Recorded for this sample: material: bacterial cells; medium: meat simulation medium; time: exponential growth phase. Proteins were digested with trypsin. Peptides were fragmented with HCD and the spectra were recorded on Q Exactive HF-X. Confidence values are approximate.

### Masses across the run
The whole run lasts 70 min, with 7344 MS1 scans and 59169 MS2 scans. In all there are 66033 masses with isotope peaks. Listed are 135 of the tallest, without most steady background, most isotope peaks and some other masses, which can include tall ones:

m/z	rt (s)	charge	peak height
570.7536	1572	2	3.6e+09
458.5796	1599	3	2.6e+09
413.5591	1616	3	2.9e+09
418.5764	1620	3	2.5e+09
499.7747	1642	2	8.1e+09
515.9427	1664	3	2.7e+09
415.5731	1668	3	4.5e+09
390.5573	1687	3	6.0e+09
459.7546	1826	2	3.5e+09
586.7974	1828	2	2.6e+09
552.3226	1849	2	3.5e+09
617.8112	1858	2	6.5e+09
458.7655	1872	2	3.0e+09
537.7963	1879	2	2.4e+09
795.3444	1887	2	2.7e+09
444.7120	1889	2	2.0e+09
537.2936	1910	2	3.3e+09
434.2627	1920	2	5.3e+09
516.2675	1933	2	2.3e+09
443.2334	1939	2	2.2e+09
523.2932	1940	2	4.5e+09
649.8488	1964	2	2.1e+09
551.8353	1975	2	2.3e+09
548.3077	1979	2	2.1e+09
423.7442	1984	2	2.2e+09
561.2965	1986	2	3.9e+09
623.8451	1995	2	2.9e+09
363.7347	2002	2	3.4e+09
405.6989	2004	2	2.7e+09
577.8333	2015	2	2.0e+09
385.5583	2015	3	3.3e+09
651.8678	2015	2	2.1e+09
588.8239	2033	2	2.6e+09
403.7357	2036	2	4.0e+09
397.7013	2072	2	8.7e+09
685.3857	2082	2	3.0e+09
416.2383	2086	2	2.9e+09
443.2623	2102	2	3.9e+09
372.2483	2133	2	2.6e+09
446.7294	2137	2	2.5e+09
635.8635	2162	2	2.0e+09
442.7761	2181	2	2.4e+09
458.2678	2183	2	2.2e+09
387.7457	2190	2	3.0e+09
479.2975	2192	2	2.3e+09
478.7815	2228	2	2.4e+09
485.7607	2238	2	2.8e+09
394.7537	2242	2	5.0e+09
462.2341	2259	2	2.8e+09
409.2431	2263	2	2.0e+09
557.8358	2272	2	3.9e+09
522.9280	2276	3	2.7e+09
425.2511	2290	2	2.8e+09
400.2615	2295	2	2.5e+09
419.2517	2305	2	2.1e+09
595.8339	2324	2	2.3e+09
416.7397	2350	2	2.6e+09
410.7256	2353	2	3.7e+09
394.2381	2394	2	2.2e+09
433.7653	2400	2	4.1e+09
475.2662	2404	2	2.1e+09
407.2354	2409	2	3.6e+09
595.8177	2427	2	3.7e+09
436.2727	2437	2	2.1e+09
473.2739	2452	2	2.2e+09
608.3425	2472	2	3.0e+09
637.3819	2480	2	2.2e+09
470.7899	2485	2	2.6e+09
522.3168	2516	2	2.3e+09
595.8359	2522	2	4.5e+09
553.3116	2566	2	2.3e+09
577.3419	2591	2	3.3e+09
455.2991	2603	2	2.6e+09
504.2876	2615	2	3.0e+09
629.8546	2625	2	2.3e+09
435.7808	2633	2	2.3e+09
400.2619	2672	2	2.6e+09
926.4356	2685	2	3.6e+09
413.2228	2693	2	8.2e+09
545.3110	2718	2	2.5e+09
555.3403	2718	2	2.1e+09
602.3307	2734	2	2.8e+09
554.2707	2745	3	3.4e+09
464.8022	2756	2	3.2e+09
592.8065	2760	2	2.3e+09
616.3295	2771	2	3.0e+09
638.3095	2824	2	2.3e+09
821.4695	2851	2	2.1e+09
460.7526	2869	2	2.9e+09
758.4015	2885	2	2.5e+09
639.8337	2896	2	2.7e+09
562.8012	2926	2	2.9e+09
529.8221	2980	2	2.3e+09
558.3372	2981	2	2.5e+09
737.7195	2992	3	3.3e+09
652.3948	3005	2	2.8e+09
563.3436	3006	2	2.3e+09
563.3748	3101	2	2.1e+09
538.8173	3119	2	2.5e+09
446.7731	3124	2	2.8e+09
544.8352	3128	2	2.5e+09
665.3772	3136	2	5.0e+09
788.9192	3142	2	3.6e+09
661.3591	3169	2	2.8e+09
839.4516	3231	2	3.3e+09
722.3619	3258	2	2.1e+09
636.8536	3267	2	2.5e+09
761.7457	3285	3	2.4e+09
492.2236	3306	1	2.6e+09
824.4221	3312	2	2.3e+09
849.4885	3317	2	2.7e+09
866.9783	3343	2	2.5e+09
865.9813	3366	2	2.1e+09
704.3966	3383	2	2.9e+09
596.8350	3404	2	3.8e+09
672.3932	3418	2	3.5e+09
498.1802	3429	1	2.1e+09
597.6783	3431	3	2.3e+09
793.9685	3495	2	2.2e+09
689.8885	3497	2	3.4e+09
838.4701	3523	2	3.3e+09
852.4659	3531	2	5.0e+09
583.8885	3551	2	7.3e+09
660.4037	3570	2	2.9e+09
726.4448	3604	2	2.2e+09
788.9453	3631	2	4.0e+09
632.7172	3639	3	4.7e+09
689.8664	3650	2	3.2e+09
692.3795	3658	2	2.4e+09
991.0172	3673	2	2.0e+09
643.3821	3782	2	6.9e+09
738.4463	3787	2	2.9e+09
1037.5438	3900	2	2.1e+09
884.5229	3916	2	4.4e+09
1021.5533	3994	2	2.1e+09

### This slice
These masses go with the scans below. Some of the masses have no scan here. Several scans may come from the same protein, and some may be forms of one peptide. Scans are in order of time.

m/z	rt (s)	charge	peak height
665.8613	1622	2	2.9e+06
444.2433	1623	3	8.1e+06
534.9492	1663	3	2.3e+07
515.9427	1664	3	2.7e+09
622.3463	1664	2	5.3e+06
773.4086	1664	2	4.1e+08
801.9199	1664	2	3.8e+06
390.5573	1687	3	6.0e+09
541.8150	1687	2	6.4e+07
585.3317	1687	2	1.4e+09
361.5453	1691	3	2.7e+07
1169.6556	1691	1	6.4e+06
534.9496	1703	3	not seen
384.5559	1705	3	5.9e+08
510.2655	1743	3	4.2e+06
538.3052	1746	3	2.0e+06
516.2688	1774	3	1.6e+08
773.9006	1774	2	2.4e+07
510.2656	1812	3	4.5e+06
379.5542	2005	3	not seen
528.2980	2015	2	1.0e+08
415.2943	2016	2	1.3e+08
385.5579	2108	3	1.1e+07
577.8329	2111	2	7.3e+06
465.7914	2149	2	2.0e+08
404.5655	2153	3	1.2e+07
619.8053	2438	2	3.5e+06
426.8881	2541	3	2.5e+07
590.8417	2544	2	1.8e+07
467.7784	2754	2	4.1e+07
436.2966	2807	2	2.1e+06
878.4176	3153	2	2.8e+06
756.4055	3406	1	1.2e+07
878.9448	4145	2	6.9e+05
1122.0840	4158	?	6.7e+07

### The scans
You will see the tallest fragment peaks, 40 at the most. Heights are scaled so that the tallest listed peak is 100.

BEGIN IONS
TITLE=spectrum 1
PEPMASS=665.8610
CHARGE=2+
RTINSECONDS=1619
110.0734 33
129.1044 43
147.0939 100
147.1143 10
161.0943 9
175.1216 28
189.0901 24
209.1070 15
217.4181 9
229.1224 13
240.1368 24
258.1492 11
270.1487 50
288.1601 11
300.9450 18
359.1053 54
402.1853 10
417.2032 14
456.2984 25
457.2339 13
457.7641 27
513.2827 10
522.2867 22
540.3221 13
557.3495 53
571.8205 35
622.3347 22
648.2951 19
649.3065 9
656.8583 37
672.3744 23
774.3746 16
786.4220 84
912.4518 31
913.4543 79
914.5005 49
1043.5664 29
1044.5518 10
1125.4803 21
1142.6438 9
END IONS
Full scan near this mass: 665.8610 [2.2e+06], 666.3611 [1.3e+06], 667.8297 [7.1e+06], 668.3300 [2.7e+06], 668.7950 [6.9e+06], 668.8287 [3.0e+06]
Labelled peaks: y1 (175.1216); y4 (456.2984); y5 (557.3495); y6 (672.3744); y7 (786.4220); y8++ (457.7641); y9 (1043.5664); y9++ (522.2867); y10 (1142.6438); y10++ (571.8205); b2 (189.0901); b3 (288.1601); b4 (417.2032); b7 (774.3746); y5-NH3 (540.3221); y9-H2O++ (513.2827); b3-H2O (270.1487); a2 (161.0943); p-H2O++ (656.8583); int. VE (229.1224); int. EK-H2O (240.1368); int. EK (258.1492)
Suggested sequence: STVEKNDTPAIR
Match confidence: very high
Protein: Large ribosomal subunit protein uL30 (rpmD, A0A1D2L5G8)

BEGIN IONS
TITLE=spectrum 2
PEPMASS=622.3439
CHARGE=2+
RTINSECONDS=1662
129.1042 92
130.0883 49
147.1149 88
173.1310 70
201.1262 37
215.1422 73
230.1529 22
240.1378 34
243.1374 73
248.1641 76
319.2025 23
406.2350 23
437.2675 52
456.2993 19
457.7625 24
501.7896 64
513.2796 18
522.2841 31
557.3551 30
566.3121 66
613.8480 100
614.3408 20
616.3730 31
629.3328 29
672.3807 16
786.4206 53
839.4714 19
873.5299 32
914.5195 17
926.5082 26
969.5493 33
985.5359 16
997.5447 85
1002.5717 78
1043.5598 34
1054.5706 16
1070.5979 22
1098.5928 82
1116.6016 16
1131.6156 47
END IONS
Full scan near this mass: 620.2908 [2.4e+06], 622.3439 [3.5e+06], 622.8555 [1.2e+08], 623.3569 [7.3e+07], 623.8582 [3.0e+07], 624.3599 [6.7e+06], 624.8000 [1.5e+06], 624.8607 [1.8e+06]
Against scan 1, the neutral mass is about 87.03 Da lighter. Recurring here: that scan's y4, y6, y7, y8++, y9 and y9++. Shifted by that mass: scan 1's b3 to 201.1262 (b2 here).
Labelled peaks: y4 (456.2993); y6 (672.3807); y7 (786.4206); y8 (914.5195); y8++ (457.7625); y9 (1043.5598); y9++ (522.2841); b2 (201.1262); y9-H2O++ (513.2796); a2 (173.1310)
Suggested sequence: TVEKNDTPAIR
Match confidence: very high
Protein: Large ribosomal subunit protein uL30 (rpmD, A0A1D2L5G8)

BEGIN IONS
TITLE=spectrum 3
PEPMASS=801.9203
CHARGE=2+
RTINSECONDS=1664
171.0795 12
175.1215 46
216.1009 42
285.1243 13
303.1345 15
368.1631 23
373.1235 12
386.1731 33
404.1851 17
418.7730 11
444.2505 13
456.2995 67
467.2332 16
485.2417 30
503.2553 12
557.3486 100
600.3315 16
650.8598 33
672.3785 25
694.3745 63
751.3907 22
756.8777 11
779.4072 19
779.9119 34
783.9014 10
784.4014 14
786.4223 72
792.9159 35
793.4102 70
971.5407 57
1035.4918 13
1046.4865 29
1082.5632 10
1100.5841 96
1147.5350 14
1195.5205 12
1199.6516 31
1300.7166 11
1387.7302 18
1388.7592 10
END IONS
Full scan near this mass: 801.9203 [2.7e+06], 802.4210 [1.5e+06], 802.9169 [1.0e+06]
Compared with scan 1, this peptide measures about 272.12 Da heavier. Recurring here: scan 1's y1, y4, y5, y6 and y7. Shifted by that mass: that scan's b7 to 1046.4865 (b9 here).
Labelled peaks: y1 (175.1215); y4 (456.2995); y5 (557.3486); y6 (672.3785); y7 (786.4223); y8 (971.5407); y9 (1100.5841); y10 (1199.6516); y10++ (600.3315); y11 (1300.7166); y11++ (650.8598); y12 (1387.7302); y12++ (694.3745); y13++ (751.3907); b2 (216.1009); b3 (303.1345); b4 (404.1851); b5 (503.2553); b9 (1046.4865); b10 (1147.5350); y9-H2O (1082.5632); b3-H2O (285.1243); b4-H2O (386.1731); b5-H2O (485.2417); p-H2O++ (792.9159); p-NH3++ (793.4102)
Suggested sequence: TNSTVEK(+57.02)NDTPAIR
Match confidence: high
Protein: Large ribosomal subunit protein uL30 (rpmD, A0A1D2L5G8)

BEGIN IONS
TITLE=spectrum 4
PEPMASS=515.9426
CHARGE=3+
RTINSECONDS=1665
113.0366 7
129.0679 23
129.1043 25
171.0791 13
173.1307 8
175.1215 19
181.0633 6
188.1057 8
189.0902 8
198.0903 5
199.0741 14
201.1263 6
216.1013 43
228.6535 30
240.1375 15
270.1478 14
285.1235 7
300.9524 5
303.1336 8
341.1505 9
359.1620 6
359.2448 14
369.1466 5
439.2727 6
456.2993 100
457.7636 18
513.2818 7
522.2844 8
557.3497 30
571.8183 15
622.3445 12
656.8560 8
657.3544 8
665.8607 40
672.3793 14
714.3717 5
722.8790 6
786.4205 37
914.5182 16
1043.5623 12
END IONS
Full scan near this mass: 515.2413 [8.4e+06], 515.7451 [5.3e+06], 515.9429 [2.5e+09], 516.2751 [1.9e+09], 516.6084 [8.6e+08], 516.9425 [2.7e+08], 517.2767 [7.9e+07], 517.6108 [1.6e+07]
Relative to scan 3, the neutral mass is about 57.02 Da lighter. The peaks in common include scan 3's b2, b3, y1, y4, y5, y6 and y7. Moved by the same mass, divided by the ion's charge: that scan's y8 to 914.5182, y9 to 1043.5623, y10++ to 571.8183, y11++ to 622.3445, y12++ to 665.8607.
Labelled peaks: y1 (175.1215); y3 (359.2448); y4 (456.2993); y4++ (228.6535); y5 (557.3497); y6 (672.3793); y7 (786.4205); y8 (914.5182); y8++ (457.7636); y9 (1043.5623); y9++ (522.2844); y10++ (571.8183); y11++ (622.3445); y12++ (665.8607); y13++ (722.8790); b2 (216.1013); b3 (303.1336); y4-NH3 (439.2727); y9-H2O++ (513.2818); y12-H2O++ (656.8560); y13-NH3++ (714.3717); b2-H2O (198.0903); b2-NH3 (199.0741); b3-H2O (285.1235); a2 (188.1057); int. ST-H2O (171.0791); int. TV-CO (173.1307); int. ST (189.0902); int. TV (201.1263); int. TPA (270.1478); y12-H2O++ isotope (657.3544)
Suggested sequence: TNSTVEKNDTPAIR
Match confidence: very high
Protein: Large ribosomal subunit protein uL30 (rpmD, A0A1D2L5G8)

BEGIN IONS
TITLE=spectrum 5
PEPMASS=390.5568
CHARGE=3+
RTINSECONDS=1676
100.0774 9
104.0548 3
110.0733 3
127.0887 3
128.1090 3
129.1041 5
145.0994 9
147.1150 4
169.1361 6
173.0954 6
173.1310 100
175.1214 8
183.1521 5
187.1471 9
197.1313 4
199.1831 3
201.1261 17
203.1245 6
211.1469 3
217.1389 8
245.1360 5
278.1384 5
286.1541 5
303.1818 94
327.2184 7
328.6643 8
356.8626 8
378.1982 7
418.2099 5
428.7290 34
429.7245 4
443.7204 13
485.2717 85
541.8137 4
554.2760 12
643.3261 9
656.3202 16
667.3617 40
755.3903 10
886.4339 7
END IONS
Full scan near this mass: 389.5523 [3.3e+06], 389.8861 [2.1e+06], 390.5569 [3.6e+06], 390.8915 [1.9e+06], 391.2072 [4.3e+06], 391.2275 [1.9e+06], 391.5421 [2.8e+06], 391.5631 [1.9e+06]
Labelled peaks: y1 (175.1214); y2 (303.1818); y3 (418.2099); y5 (643.3261); y7++ (428.7290); y8++ (485.2717); y9++ (541.8137); b2 (201.1261); y2-NH3 (286.1541); a2 (173.1310); int. IGR (327.2184)
Suggested sequence: SLIGRPQDQR
Match confidence: very high
Protein: Large ribosomal subunit protein uL30 (rpmD, A0A1D2L5G8)

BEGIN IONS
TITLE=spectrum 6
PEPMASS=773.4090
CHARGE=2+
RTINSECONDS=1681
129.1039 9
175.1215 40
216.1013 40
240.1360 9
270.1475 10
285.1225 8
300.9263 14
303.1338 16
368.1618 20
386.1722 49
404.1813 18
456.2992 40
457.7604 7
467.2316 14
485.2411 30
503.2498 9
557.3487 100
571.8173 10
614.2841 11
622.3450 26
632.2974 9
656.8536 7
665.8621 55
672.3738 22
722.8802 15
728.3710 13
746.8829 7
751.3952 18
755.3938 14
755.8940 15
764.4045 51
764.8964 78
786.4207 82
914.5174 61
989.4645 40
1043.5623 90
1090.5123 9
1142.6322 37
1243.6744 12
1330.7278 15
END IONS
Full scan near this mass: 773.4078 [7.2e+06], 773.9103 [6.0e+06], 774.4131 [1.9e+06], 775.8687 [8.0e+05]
The same neutral mass as scan 4, in a different charge state and at about the same time. Shared peaks include scan 4's y7, y8, y8++, y9, y10++, y11++, y12++ and y13++.
Labelled peaks: y1 (175.1215); y4 (456.2992); y5 (557.3487); y6 (672.3738); y7 (786.4207); y8 (914.5174); y8++ (457.7604); y9 (1043.5623); y10 (1142.6322); y10++ (571.8173); y11 (1243.6744); y11++ (622.3450); y12 (1330.7278); y12++ (665.8621); y13++ (722.8802); b2 (216.1013); b3 (303.1338); b4 (404.1813); b5 (503.2498); b6 (632.2974); b9 (989.4645); b10 (1090.5123); y12-H2O++ (656.8536); b3-H2O (285.1225); b4-H2O (386.1722); b5-H2O (485.2411); b6-H2O (614.2841); p-H2O++ (764.4045); p-NH3++ (764.8964); int. TPA (270.1475)
Suggested sequence: TNSTVEKNDTPAIR
Match confidence: very high
Protein: Large ribosomal subunit protein uL30 (rpmD, A0A1D2L5G8)

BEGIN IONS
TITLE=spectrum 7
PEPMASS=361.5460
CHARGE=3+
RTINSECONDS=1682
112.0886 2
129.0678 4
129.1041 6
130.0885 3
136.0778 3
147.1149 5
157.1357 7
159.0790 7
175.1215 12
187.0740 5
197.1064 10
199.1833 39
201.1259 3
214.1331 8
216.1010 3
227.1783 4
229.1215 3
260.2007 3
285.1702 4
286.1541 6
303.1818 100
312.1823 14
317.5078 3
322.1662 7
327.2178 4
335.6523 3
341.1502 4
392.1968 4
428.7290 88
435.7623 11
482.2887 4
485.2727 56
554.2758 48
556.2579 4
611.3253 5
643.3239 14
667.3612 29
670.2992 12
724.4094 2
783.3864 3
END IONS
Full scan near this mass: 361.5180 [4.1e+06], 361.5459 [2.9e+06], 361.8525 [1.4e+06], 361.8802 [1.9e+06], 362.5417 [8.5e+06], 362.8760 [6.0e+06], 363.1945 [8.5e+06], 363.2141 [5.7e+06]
Against scan 5, this peptide measures about 87.03 Da lighter. Shared peaks include scan 5's y1, y2, y5, y7++ and y8++.
Labelled peaks: y1 (175.1215); y2 (303.1818); y5 (643.3239); y5++ (322.1662); y7++ (428.7290); y8++ (485.2727); b2 (227.1783); y2-H2O (285.1702); y2-NH3 (286.1541); a2 (199.1833); int. GR (214.1331); int. IGR (327.2178); int. PQD (341.1502); immonium R-NH3 (112.0886)
Suggested sequence: LIGRPQDQR
Match confidence: very high
Protein: Large ribosomal subunit protein uL30 (rpmD, A0A1D2L5G8)

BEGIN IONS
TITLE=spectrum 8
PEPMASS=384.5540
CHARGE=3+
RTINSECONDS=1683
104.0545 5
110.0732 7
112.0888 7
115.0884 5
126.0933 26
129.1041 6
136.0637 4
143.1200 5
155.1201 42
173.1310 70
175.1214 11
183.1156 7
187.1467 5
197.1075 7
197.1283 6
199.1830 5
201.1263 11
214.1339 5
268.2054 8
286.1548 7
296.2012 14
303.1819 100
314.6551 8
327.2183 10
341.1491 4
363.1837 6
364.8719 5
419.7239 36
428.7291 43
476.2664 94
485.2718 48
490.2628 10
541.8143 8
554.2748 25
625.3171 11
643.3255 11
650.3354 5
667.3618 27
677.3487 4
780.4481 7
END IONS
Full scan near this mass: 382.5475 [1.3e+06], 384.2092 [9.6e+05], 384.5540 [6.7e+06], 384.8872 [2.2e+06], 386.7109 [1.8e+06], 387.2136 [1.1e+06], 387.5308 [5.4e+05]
Compared with scan 5, the neutral mass is about 18.01 Da lighter. Recurring here: that scan's y1, y2, y5, y7++, y8++ and y9++. Shifted by that mass: scan 5's b2 to 183.1156.
Labelled peaks: y1 (175.1214); y2 (303.1819); y5 (643.3255); y7++ (428.7291); y8++ (485.2718); y9++ (541.8143); b2 (183.1156); b3 (296.2012); y2-NH3 (286.1548); y5-H2O (625.3171); y7-H2O++ (419.7239); y8-H2O++ (476.2664); a2 (155.1201); a3 (268.2054); int. GR (214.1339); int. IGR (327.2183); int. PQD (341.1491); immonium R-NH3 (112.0888)
Suggested sequence: S(-18.01)LIGRPQDQR
Match confidence: moderate
Other possibilities: SLIGRPQD(-18.01)QR - very low
Protein: Large ribosomal subunit protein uL30 (rpmD, A0A1D2L5G8)

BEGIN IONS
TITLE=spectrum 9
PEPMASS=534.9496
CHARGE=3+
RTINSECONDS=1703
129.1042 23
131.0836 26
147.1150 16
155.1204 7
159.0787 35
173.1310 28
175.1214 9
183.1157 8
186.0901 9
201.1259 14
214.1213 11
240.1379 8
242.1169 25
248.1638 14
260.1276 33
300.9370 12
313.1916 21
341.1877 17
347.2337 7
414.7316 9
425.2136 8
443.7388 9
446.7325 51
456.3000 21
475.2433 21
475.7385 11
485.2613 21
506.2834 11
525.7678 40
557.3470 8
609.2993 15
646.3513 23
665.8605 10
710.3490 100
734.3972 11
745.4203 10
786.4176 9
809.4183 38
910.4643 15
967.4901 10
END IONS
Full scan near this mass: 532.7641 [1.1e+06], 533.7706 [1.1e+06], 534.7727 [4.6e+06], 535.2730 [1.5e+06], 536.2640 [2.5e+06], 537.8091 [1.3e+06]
Labelled peaks: y1 (175.1214); y4 (456.3000); y5 (557.3470); y7 (786.4176); y12++ (665.8605); b1 (159.0787); a1 (131.0836)
Suggested sequence: (+57.02)-TNSTVEKNDTPAIR
Match confidence: low
Protein: Large ribosomal subunit protein uL30 (rpmD, A0A1D2L5G8), if the peptide is right

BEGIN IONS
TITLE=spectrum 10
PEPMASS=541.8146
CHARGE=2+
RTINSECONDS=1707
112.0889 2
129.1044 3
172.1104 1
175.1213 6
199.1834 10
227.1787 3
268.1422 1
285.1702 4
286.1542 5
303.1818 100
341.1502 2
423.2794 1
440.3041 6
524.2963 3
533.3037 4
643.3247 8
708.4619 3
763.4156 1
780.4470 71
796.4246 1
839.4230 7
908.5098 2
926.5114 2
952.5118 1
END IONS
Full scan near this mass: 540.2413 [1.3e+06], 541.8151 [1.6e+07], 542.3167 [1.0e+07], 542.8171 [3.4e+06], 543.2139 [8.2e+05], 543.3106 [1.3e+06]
Same neutral mass as scan 7, at another charge and at about the same time. Recurring here: that scan's b2, y1, y2 and y5.
Labelled peaks: y1 (175.1213); y2 (303.1818); y5 (643.3247); b2 (227.1787); b4 (440.3041); b7 (780.4470); b8 (908.5098); y2-H2O (285.1702); y2-NH3 (286.1542); y7-NH3 (839.4230); y8-NH3 (952.5118); b4-NH3 (423.2794); b7-NH3 (763.4156); a2 (199.1834); p-NH3++ (533.3037); int. PQD (341.1502); immonium R-NH3 (112.0889)
Suggested sequence: LIGRPQDQR
Match confidence: very high
Protein: Large ribosomal subunit protein uL30 (rpmD, A0A1D2L5G8)

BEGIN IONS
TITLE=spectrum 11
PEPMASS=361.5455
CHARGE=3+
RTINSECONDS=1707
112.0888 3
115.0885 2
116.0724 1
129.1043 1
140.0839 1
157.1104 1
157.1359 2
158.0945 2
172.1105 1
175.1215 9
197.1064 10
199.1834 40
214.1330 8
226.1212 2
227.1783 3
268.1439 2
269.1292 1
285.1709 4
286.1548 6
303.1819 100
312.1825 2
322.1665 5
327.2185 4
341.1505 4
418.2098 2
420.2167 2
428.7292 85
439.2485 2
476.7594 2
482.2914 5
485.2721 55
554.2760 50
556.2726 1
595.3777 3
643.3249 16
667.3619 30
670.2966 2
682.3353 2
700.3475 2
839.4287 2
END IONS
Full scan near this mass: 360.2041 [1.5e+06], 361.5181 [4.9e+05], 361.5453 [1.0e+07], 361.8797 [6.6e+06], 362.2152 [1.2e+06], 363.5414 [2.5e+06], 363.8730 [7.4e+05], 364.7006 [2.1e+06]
Same neutral mass as scan 10, in a different charge state and at about the same time. The peaks in common include scan 10's b2, y1, y2 and y5.
Labelled peaks: y1 (175.1215); y2 (303.1819); y3 (418.2098); y5 (643.3249); y5++ (322.1665); y7++ (428.7292); y8++ (485.2721); b2 (227.1783); y1-H2O (157.1104); y1-NH3 (158.0945); y2-H2O (285.1709); y2-NH3 (286.1548); y7-NH3 (839.4287); y7-NH3++ (420.2167); y8-NH3++ (476.7594); a2 (199.1834); int. GR (214.1330); int. PQ (226.1212); int. IGR (327.2185); int. PQD (341.1505); int. GRPQ (439.2485); immonium R-NH3 (112.0888)
Suggested sequence: LIGRPQDQR
Match confidence: very high
Protein: Large ribosomal subunit protein uL30 (rpmD, A0A1D2L5G8)

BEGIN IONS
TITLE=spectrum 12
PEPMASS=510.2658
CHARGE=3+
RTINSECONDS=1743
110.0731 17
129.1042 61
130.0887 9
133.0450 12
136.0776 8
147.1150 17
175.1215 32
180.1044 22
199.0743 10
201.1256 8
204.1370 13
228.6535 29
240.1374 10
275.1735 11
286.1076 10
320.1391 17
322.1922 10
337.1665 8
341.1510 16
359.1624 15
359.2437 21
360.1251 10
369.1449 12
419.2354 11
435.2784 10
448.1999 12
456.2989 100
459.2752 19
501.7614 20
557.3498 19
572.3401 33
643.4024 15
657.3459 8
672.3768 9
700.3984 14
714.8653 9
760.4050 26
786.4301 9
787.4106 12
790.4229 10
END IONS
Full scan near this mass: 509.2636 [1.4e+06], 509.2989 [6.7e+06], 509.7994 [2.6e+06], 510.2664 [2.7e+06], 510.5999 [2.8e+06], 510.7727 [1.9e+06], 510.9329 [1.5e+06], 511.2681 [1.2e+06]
Relative to scan 6, this peptide measures about 17.03 Da lighter. Shared peaks include that scan's y1, y4, y5 and y6. Moved by the same mass: scan 6's b2 to 199.0743, b3 to 286.1076.
Labelled peaks: y1 (175.1215); y3 (359.2437); y4 (456.2989); y4++ (228.6535); y5 (557.3498); y6 (672.3768); b2 (199.0743); b3 (286.1076); y12-NH3++ (657.3459); b4-H2O (369.1449)
Suggested sequence: TN(-17.03)STVEKNDTPAIR
Match confidence: moderate
Protein: Large ribosomal subunit protein uL30 (rpmD, A0A1D2L5G8), if the peptide is right

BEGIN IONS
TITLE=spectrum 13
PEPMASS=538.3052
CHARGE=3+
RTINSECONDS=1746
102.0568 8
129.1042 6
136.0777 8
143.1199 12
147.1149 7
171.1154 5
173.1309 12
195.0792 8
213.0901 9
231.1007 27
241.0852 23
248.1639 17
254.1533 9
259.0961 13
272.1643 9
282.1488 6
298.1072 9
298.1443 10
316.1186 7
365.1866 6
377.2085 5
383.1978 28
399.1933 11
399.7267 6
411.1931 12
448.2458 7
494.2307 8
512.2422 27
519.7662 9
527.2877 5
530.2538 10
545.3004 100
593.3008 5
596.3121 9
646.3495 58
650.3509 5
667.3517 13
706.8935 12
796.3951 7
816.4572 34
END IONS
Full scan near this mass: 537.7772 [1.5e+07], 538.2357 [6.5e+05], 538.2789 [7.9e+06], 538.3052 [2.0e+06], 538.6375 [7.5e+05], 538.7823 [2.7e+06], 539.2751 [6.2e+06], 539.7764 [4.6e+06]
Labelled peaks: y1 (147.1149); y11++ (650.3509); y12++ (706.8935); a2 (173.1309)
Suggested sequence: SLIGRPQDQRDTVK
Match confidence: low
Protein: Large ribosomal subunit protein uL30 (rpmD, A0A1D2L5G8), if the peptide is right

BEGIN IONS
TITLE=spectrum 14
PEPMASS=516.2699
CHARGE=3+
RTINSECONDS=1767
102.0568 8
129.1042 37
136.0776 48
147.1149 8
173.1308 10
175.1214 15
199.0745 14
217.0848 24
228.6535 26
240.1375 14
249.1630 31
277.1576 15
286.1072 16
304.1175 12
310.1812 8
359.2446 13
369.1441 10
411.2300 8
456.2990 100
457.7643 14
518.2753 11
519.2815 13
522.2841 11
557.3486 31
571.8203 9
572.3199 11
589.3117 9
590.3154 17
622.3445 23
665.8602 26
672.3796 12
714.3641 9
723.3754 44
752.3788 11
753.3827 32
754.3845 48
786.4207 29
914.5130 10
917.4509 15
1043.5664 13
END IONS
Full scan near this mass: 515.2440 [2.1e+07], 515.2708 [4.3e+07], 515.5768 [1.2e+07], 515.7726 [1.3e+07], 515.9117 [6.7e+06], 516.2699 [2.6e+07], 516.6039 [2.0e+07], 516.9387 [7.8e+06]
Compared with scan 4, this peptide measures about 0.98 Da heavier. Shared peaks include scan 4's y7, y8, y8++, y9, y9++, y10++, y11++ and y12++. Shifted by that mass, divided by the ion's charge: scan 4's b2 to 217.0848, b3 to 304.1175, y13++ to 723.3754.
Labelled peaks: y1 (175.1214); y3 (359.2446); y4 (456.2990); y4++ (228.6535); y5 (557.3486); y6 (672.3796); y7 (786.4207); y8 (914.5130); y8++ (457.7643); y9 (1043.5664); y9++ (522.2841); y10++ (571.8203); y11++ (622.3445); y12++ (665.8602); y13++ (723.3754); b2 (217.0848); b3 (304.1175); y13-H2O++ (714.3641); b2-H2O (199.0745); b3-H2O (286.1072); immonium E (102.0568); y10++ isotope (572.3199)
Suggested sequence: TN(+0.98)STVEKNDTPAIR
Match confidence: very high
Protein: Large ribosomal subunit protein uL30 (rpmD, A0A1D2L5G8)

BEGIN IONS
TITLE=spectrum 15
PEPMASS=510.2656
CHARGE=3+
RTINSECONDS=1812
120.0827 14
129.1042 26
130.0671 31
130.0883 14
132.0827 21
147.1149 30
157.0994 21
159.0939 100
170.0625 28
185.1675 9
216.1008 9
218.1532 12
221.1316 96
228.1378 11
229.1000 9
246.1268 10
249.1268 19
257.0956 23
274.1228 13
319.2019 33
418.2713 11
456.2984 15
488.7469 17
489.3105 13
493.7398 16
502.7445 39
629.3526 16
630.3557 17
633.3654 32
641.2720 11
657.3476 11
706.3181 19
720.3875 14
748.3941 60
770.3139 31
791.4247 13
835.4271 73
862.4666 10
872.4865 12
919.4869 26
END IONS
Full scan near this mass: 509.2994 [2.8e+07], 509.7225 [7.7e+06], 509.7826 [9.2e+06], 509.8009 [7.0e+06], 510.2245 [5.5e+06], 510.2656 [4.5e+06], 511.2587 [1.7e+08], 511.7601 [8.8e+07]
Labelled peaks: none made
Suggested sequence: no peptide assigned

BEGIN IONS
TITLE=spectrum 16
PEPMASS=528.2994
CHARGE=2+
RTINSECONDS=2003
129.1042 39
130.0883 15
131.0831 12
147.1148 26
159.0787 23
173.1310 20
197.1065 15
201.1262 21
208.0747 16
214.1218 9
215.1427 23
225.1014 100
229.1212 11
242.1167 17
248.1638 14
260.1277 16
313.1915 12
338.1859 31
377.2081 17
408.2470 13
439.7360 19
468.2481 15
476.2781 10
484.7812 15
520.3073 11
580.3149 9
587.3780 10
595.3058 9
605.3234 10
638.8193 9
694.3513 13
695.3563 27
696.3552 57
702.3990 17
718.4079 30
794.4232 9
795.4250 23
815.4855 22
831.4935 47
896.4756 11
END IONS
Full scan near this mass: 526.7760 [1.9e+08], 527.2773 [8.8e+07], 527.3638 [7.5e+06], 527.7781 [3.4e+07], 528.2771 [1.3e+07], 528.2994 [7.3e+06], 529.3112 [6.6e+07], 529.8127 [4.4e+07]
Labelled peaks: y1 (147.1148); y3 (377.2081); y4 (476.2781); y5 (605.3234); y6 (718.4079); y7 (831.4935); y8++ (484.7812); b2 (225.1014); b3 (338.1859); b5 (580.3149); y1-H2O (129.1042); y1-NH3 (130.0883); a2 (197.1065)
Suggested sequence: SHLIEVTEK
Match confidence: very high
Protein: Large ribosomal subunit protein uL30 (rpmD, A0A1D2L5G8)

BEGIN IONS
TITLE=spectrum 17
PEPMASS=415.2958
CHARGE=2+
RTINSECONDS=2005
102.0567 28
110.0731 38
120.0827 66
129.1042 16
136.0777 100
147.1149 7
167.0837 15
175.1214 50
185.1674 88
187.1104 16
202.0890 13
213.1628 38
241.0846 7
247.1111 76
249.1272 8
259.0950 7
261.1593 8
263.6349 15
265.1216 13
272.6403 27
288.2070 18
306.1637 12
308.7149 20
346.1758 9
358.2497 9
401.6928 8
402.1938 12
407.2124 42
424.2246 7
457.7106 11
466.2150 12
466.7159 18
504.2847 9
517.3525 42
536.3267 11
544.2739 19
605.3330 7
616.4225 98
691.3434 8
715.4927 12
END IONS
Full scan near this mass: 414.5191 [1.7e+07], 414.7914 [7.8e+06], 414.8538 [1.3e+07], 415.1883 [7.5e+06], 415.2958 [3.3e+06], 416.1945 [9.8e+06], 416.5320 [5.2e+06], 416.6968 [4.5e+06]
Labelled peaks: y1 (175.1214); y4 (517.3525); y5 (616.4225); y5++ (308.7149); y6 (715.4927); y6++ (358.2497); b2 (213.1628); a2 (185.1674)
Suggested sequence: LVVTLKR selected as M+1
Match confidence: high
Protein: Large ribosomal subunit protein uL30 (rpmD, A0A1D2L5G8)

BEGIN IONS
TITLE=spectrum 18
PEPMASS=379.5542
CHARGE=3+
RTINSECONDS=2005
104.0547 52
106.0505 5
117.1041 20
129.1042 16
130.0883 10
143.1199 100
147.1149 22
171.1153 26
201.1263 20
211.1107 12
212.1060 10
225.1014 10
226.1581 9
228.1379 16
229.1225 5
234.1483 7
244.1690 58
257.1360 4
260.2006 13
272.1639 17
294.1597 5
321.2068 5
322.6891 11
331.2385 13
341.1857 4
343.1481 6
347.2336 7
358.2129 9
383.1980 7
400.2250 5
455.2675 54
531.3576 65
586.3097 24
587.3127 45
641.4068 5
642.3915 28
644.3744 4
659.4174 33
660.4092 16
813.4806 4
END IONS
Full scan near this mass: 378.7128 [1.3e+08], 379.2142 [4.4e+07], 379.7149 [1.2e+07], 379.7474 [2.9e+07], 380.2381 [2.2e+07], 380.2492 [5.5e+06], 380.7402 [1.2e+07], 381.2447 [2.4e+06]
Labelled peaks: none made
Suggested sequence: unidentified

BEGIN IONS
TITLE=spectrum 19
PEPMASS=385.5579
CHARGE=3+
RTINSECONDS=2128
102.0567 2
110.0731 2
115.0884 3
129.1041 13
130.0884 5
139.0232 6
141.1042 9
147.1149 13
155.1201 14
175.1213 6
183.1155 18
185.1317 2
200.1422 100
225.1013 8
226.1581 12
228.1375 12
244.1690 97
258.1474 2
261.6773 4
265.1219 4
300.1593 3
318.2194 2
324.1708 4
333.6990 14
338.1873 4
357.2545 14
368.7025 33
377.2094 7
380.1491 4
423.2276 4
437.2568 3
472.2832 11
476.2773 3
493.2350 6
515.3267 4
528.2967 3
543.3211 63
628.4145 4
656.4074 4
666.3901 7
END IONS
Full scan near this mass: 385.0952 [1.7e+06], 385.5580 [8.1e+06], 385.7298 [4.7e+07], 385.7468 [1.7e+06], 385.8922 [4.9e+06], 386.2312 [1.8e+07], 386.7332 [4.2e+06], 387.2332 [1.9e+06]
Compared with scan 16, the neutral mass is about 99.07 Da heavier. Shared peaks include that scan's y1, y3 and y4. Moved by the same mass: that scan's b2 to 324.1708 (b3 here), b3 to 437.2568 (b4 here).
Labelled peaks: y1 (147.1149); y3 (377.2094); y4 (476.2773); y9++ (528.2967); b3 (324.1708); b4 (437.2568); y1-H2O (129.1041); y1-NH3 (130.0884); y2-H2O (258.1474); immonium E (102.0567); immonium H (110.0731)
Suggested sequence: VSHLIEVTEK
Match confidence: high
Protein: Large ribosomal subunit protein uL30 (rpmD, A0A1D2L5G8)

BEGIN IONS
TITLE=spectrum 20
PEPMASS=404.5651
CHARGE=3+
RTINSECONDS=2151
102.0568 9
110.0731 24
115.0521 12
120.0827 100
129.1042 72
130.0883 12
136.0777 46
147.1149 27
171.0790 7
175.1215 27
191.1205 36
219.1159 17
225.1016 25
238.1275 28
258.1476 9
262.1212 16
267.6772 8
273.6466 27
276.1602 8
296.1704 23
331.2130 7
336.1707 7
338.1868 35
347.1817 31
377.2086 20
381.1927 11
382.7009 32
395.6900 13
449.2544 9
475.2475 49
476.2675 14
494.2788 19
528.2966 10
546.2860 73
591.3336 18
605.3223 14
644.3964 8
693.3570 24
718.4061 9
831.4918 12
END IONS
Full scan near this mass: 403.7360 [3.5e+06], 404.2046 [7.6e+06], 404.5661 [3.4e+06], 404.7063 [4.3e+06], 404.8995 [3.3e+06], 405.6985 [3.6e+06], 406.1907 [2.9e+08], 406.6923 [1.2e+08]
Relative to scan 19, this peptide measures about 57.02 Da heavier. Recurring here: scan 19's y1, y3 and y9++. Moved by the same mass: that scan's b3 to 381.1927, b4 to 494.2788.
Labelled peaks: y1 (147.1149); y2 (276.1602); y3 (377.2086); y5 (605.3223); y6 (718.4061); y7 (831.4918); y9++ (528.2966); b3 (381.1927); b4 (494.2788); y1-NH3 (130.0883); y2-H2O (258.1476); b4-H2O (476.2675); a1 (129.1042); int. SHL (338.1868); immonium E (102.0568); immonium H (110.0731)
Suggested sequence: (+57.02)-VSHLIEVTEK
Match confidence: moderate
Other possibilities: VSH(+57.02)LIEVTEK - very low
Protein: Large ribosomal subunit protein uL30 (rpmD, A0A1D2L5G8)

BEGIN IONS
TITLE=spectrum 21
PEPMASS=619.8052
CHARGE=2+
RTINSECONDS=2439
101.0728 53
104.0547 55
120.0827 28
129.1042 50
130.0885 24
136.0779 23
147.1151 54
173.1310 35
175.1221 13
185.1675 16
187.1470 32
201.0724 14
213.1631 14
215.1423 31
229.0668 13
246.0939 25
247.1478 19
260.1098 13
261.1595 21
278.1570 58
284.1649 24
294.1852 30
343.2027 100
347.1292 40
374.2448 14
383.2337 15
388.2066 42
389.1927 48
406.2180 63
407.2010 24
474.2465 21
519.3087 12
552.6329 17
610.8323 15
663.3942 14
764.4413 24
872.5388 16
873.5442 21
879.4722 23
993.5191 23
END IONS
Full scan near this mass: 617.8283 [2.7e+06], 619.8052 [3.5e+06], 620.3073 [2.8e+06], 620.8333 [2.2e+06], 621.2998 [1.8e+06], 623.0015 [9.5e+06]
Labelled peaks: none made
Suggested sequence: no reliable match

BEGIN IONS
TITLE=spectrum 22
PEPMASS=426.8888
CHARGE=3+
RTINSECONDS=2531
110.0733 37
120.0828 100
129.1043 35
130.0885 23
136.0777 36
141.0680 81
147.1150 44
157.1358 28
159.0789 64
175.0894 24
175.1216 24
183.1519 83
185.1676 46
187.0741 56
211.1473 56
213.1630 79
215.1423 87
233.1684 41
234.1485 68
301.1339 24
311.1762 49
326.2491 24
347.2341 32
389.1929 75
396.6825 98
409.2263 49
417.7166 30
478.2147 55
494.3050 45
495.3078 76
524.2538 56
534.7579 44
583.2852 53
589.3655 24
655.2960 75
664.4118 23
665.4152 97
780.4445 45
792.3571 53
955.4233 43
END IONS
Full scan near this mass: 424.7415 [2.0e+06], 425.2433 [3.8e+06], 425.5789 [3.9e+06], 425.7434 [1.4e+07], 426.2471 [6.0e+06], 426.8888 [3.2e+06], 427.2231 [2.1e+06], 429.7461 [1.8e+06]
Labelled peaks: y1 (175.1216); y3 (409.2263); y4 (524.2538); y5 (655.2960); y6 (792.3571); y6++ (396.6825); y7 (955.4233); y7++ (478.2147); y8++ (534.7579); y9++ (583.2852); y9+++ (389.1929); b2 (211.1473); a2 (183.1519); immonium H (110.0733); immonium Y (136.0777)
Suggested sequence: LPLYHMDAYR
Match confidence: very high
Protein: tRNA threonylcarbamoyladenosine biosynthesis protein TsaE (tsaE, A0A1D2K4Q0)

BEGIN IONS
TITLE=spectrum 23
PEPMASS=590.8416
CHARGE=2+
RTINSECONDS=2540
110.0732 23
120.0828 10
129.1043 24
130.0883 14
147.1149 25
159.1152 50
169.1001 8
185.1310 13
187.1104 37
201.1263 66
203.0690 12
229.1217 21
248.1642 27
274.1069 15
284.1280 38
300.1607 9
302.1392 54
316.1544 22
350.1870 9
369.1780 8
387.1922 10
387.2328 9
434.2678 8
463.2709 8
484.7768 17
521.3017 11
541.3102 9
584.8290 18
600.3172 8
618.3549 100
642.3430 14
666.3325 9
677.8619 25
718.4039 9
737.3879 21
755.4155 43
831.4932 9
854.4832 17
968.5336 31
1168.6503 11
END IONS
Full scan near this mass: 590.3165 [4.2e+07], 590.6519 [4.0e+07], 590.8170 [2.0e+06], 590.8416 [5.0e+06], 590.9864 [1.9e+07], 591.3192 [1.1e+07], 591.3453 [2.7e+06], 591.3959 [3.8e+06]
Labelled peaks: none made
Suggested sequence: not identified

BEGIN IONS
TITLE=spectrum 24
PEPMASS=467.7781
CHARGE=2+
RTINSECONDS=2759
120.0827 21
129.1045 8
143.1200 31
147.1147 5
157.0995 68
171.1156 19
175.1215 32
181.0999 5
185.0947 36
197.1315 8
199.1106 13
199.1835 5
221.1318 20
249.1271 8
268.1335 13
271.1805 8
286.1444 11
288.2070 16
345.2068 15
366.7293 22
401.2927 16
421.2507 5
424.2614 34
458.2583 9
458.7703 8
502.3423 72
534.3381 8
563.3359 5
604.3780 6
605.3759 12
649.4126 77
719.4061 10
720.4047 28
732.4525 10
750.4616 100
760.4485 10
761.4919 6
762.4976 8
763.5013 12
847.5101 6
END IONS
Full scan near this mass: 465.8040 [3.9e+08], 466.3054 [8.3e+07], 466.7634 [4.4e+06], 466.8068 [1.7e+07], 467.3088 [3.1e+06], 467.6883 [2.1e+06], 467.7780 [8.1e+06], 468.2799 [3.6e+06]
Labelled peaks: y1 (175.1215); y2 (288.2070); y3 (401.2927); y4 (502.3423); y5 (649.4126); y6 (750.4616); y7 (847.5101); y7++ (424.2614); b2 (185.0947); b3 (286.1444); y2-NH3 (271.1805); y6-H2O (732.4525); y6-H2O++ (366.7293); b3-H2O (268.1335); a2 (157.0995); p-H2O++ (458.7703); int. PT-CO (171.1156); int. PT-H2O (181.0999); int. PT (199.1106); int. TF-CO (221.1318); int. TF (249.1271); immonium F (120.0827)
Suggested sequence: SPTFTIIR
Match confidence: very high
Protein: tRNA threonylcarbamoyladenosine biosynthesis protein TsaE (tsaE, A0A1D2K4Q0)

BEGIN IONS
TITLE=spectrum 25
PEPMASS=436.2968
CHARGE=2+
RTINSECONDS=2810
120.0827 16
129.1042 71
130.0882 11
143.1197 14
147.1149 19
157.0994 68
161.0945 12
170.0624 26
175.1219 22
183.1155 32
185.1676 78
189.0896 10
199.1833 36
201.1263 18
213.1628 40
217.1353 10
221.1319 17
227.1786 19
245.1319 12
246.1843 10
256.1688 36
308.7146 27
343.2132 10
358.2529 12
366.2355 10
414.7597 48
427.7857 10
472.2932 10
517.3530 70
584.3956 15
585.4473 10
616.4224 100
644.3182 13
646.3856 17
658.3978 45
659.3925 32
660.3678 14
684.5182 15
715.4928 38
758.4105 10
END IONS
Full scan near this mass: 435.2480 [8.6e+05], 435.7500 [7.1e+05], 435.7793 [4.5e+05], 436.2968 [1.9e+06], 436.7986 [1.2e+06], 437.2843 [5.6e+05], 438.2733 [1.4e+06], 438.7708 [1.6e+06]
Labelled peaks: y1 (175.1219); y4 (517.3530); y5 (616.4224); y5++ (308.7146); y6 (715.4928); y6++ (358.2529); b1 (157.0994); b2 (256.1688); a1 (129.1042); p-NH3++ (427.7857); int. VT-H2O (183.1155); int. VT (201.1263)
Suggested sequence: (+43.01)-LVVTLKR
Match confidence: high
Protein: Large ribosomal subunit protein uL30 (rpmD, A0A1D2L5G8)

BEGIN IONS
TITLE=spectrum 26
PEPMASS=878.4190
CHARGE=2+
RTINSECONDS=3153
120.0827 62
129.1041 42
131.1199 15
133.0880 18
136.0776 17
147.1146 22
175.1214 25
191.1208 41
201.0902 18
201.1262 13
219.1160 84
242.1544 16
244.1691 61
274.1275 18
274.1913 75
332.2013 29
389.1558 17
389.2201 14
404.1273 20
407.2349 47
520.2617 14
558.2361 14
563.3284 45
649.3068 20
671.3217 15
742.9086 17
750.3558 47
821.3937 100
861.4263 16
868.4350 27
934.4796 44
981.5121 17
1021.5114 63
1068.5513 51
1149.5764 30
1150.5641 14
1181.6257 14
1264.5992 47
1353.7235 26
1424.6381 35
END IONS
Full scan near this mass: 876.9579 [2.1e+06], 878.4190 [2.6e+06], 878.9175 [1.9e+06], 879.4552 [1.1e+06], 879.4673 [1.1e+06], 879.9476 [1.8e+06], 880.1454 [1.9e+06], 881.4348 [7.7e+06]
Labelled peaks: y1 (175.1214); y2 (274.1913); y3 (389.2201); y4 (520.2617); y5 (649.3068); y6 (750.3558); y7 (821.3937); y8 (934.4796); y9 (1021.5114); y10 (1149.5764); y11 (1264.5992); y12 (1424.6381); b2 (219.1160); b3 (332.2013); a2 (191.1208); int. SI (201.1262); int. LC(+57.02) (274.1275); int. LC(+57.02)D (389.1558); int. C(+57.02)DQ (404.1273); immonium F (120.0827)
Suggested sequence: AFLC(+57.02)DQSIATEMDVR
Match confidence: very high
Protein: Dithiol-disulfide isomerase (BTBSAS_90032, A0A2X0R2K8)

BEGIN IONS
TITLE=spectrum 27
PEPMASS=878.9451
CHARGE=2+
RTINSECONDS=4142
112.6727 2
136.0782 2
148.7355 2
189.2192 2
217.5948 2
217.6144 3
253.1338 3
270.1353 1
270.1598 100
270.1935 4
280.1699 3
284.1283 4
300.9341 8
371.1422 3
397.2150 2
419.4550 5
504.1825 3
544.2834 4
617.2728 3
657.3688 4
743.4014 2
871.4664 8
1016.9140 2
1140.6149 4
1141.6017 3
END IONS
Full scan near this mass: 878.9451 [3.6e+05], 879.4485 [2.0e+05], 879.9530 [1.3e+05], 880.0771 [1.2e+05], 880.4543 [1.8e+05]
Labelled peaks: none made
Suggested sequence: unidentified

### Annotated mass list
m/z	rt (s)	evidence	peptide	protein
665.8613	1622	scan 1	STVEKNDTPAIR	rpmD
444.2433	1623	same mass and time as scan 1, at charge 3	STVEKNDTPAIR	rpmD
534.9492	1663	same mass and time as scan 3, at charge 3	TNSTVEK(+57.02)NDTPAIR	rpmD
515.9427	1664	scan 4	TNSTVEKNDTPAIR	rpmD
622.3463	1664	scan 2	TVEKNDTPAIR	rpmD
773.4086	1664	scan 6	TNSTVEKNDTPAIR	rpmD
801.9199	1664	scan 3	TNSTVEK(+57.02)NDTPAIR	rpmD
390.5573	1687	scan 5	SLIGRPQDQR	rpmD
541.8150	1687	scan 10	LIGRPQDQR	rpmD
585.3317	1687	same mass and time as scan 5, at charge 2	SLIGRPQDQR	rpmD
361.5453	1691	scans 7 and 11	LIGRPQDQR	rpmD
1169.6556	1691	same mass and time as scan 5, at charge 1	SLIGRPQDQR	rpmD
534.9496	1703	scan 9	(+57.02)-TNSTVEKNDTPAIR (only a guess)	rpmD, if the peptide is right
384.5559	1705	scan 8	S(-18.01)LIGRPQDQR (site uncertain)	rpmD
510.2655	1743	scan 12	TN(-17.03)STVEKNDTPAIR (uncertain)	rpmD, if the peptide is right
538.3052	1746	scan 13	SLIGRPQDQRDTVK (uncertain)	rpmD, if the peptide is right
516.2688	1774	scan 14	TN(+0.98)STVEKNDTPAIR	rpmD
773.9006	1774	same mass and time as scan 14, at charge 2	TN(+0.98)STVEKNDTPAIR	rpmD
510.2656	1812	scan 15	unknown	-
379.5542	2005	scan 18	unknown	-
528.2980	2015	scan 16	SHLIEVTEK	rpmD
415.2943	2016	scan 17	LVVTLKR selected as M+1	rpmD
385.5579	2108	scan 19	VSHLIEVTEK	rpmD
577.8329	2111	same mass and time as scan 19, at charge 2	VSHLIEVTEK	rpmD
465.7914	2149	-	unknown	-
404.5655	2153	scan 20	(+57.02)-VSHLIEVTEK (site uncertain)	rpmD
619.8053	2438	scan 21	unknown	-
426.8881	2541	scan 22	LPLYHMDAYR	tsaE
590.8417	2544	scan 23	unknown	-
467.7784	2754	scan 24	SPTFTIIR	tsaE
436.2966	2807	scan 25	(+43.01)-LVVTLKR	rpmD
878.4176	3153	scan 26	AFLC(+57.02)DQSIATEMDVR	Dithiol-disulfide isomerase (A0A2X0R2K8)
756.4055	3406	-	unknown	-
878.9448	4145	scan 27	unknown	-
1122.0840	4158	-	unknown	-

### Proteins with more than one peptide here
- Scans 1, 2, 3, 4, 5, 6, 7, 8, 10, 11, 14, 16, 17, 19, 20 and 25: 8 peptides of Large ribosomal subunit protein uL30 (rpmD, A0A1D2L5G8). These scans cover residues 5-21, 32-45 and 51-60 of its 60 residues. Scans 9, 12 and 13 may belong here too.
- Scans 22 and 24: 2 peptides of tRNA threonylcarbamoyladenosine biosynthesis protein TsaE (tsaE, A0A1D2K4Q0). These scans cover residues 58-65 and 71-80 of its 151 residues.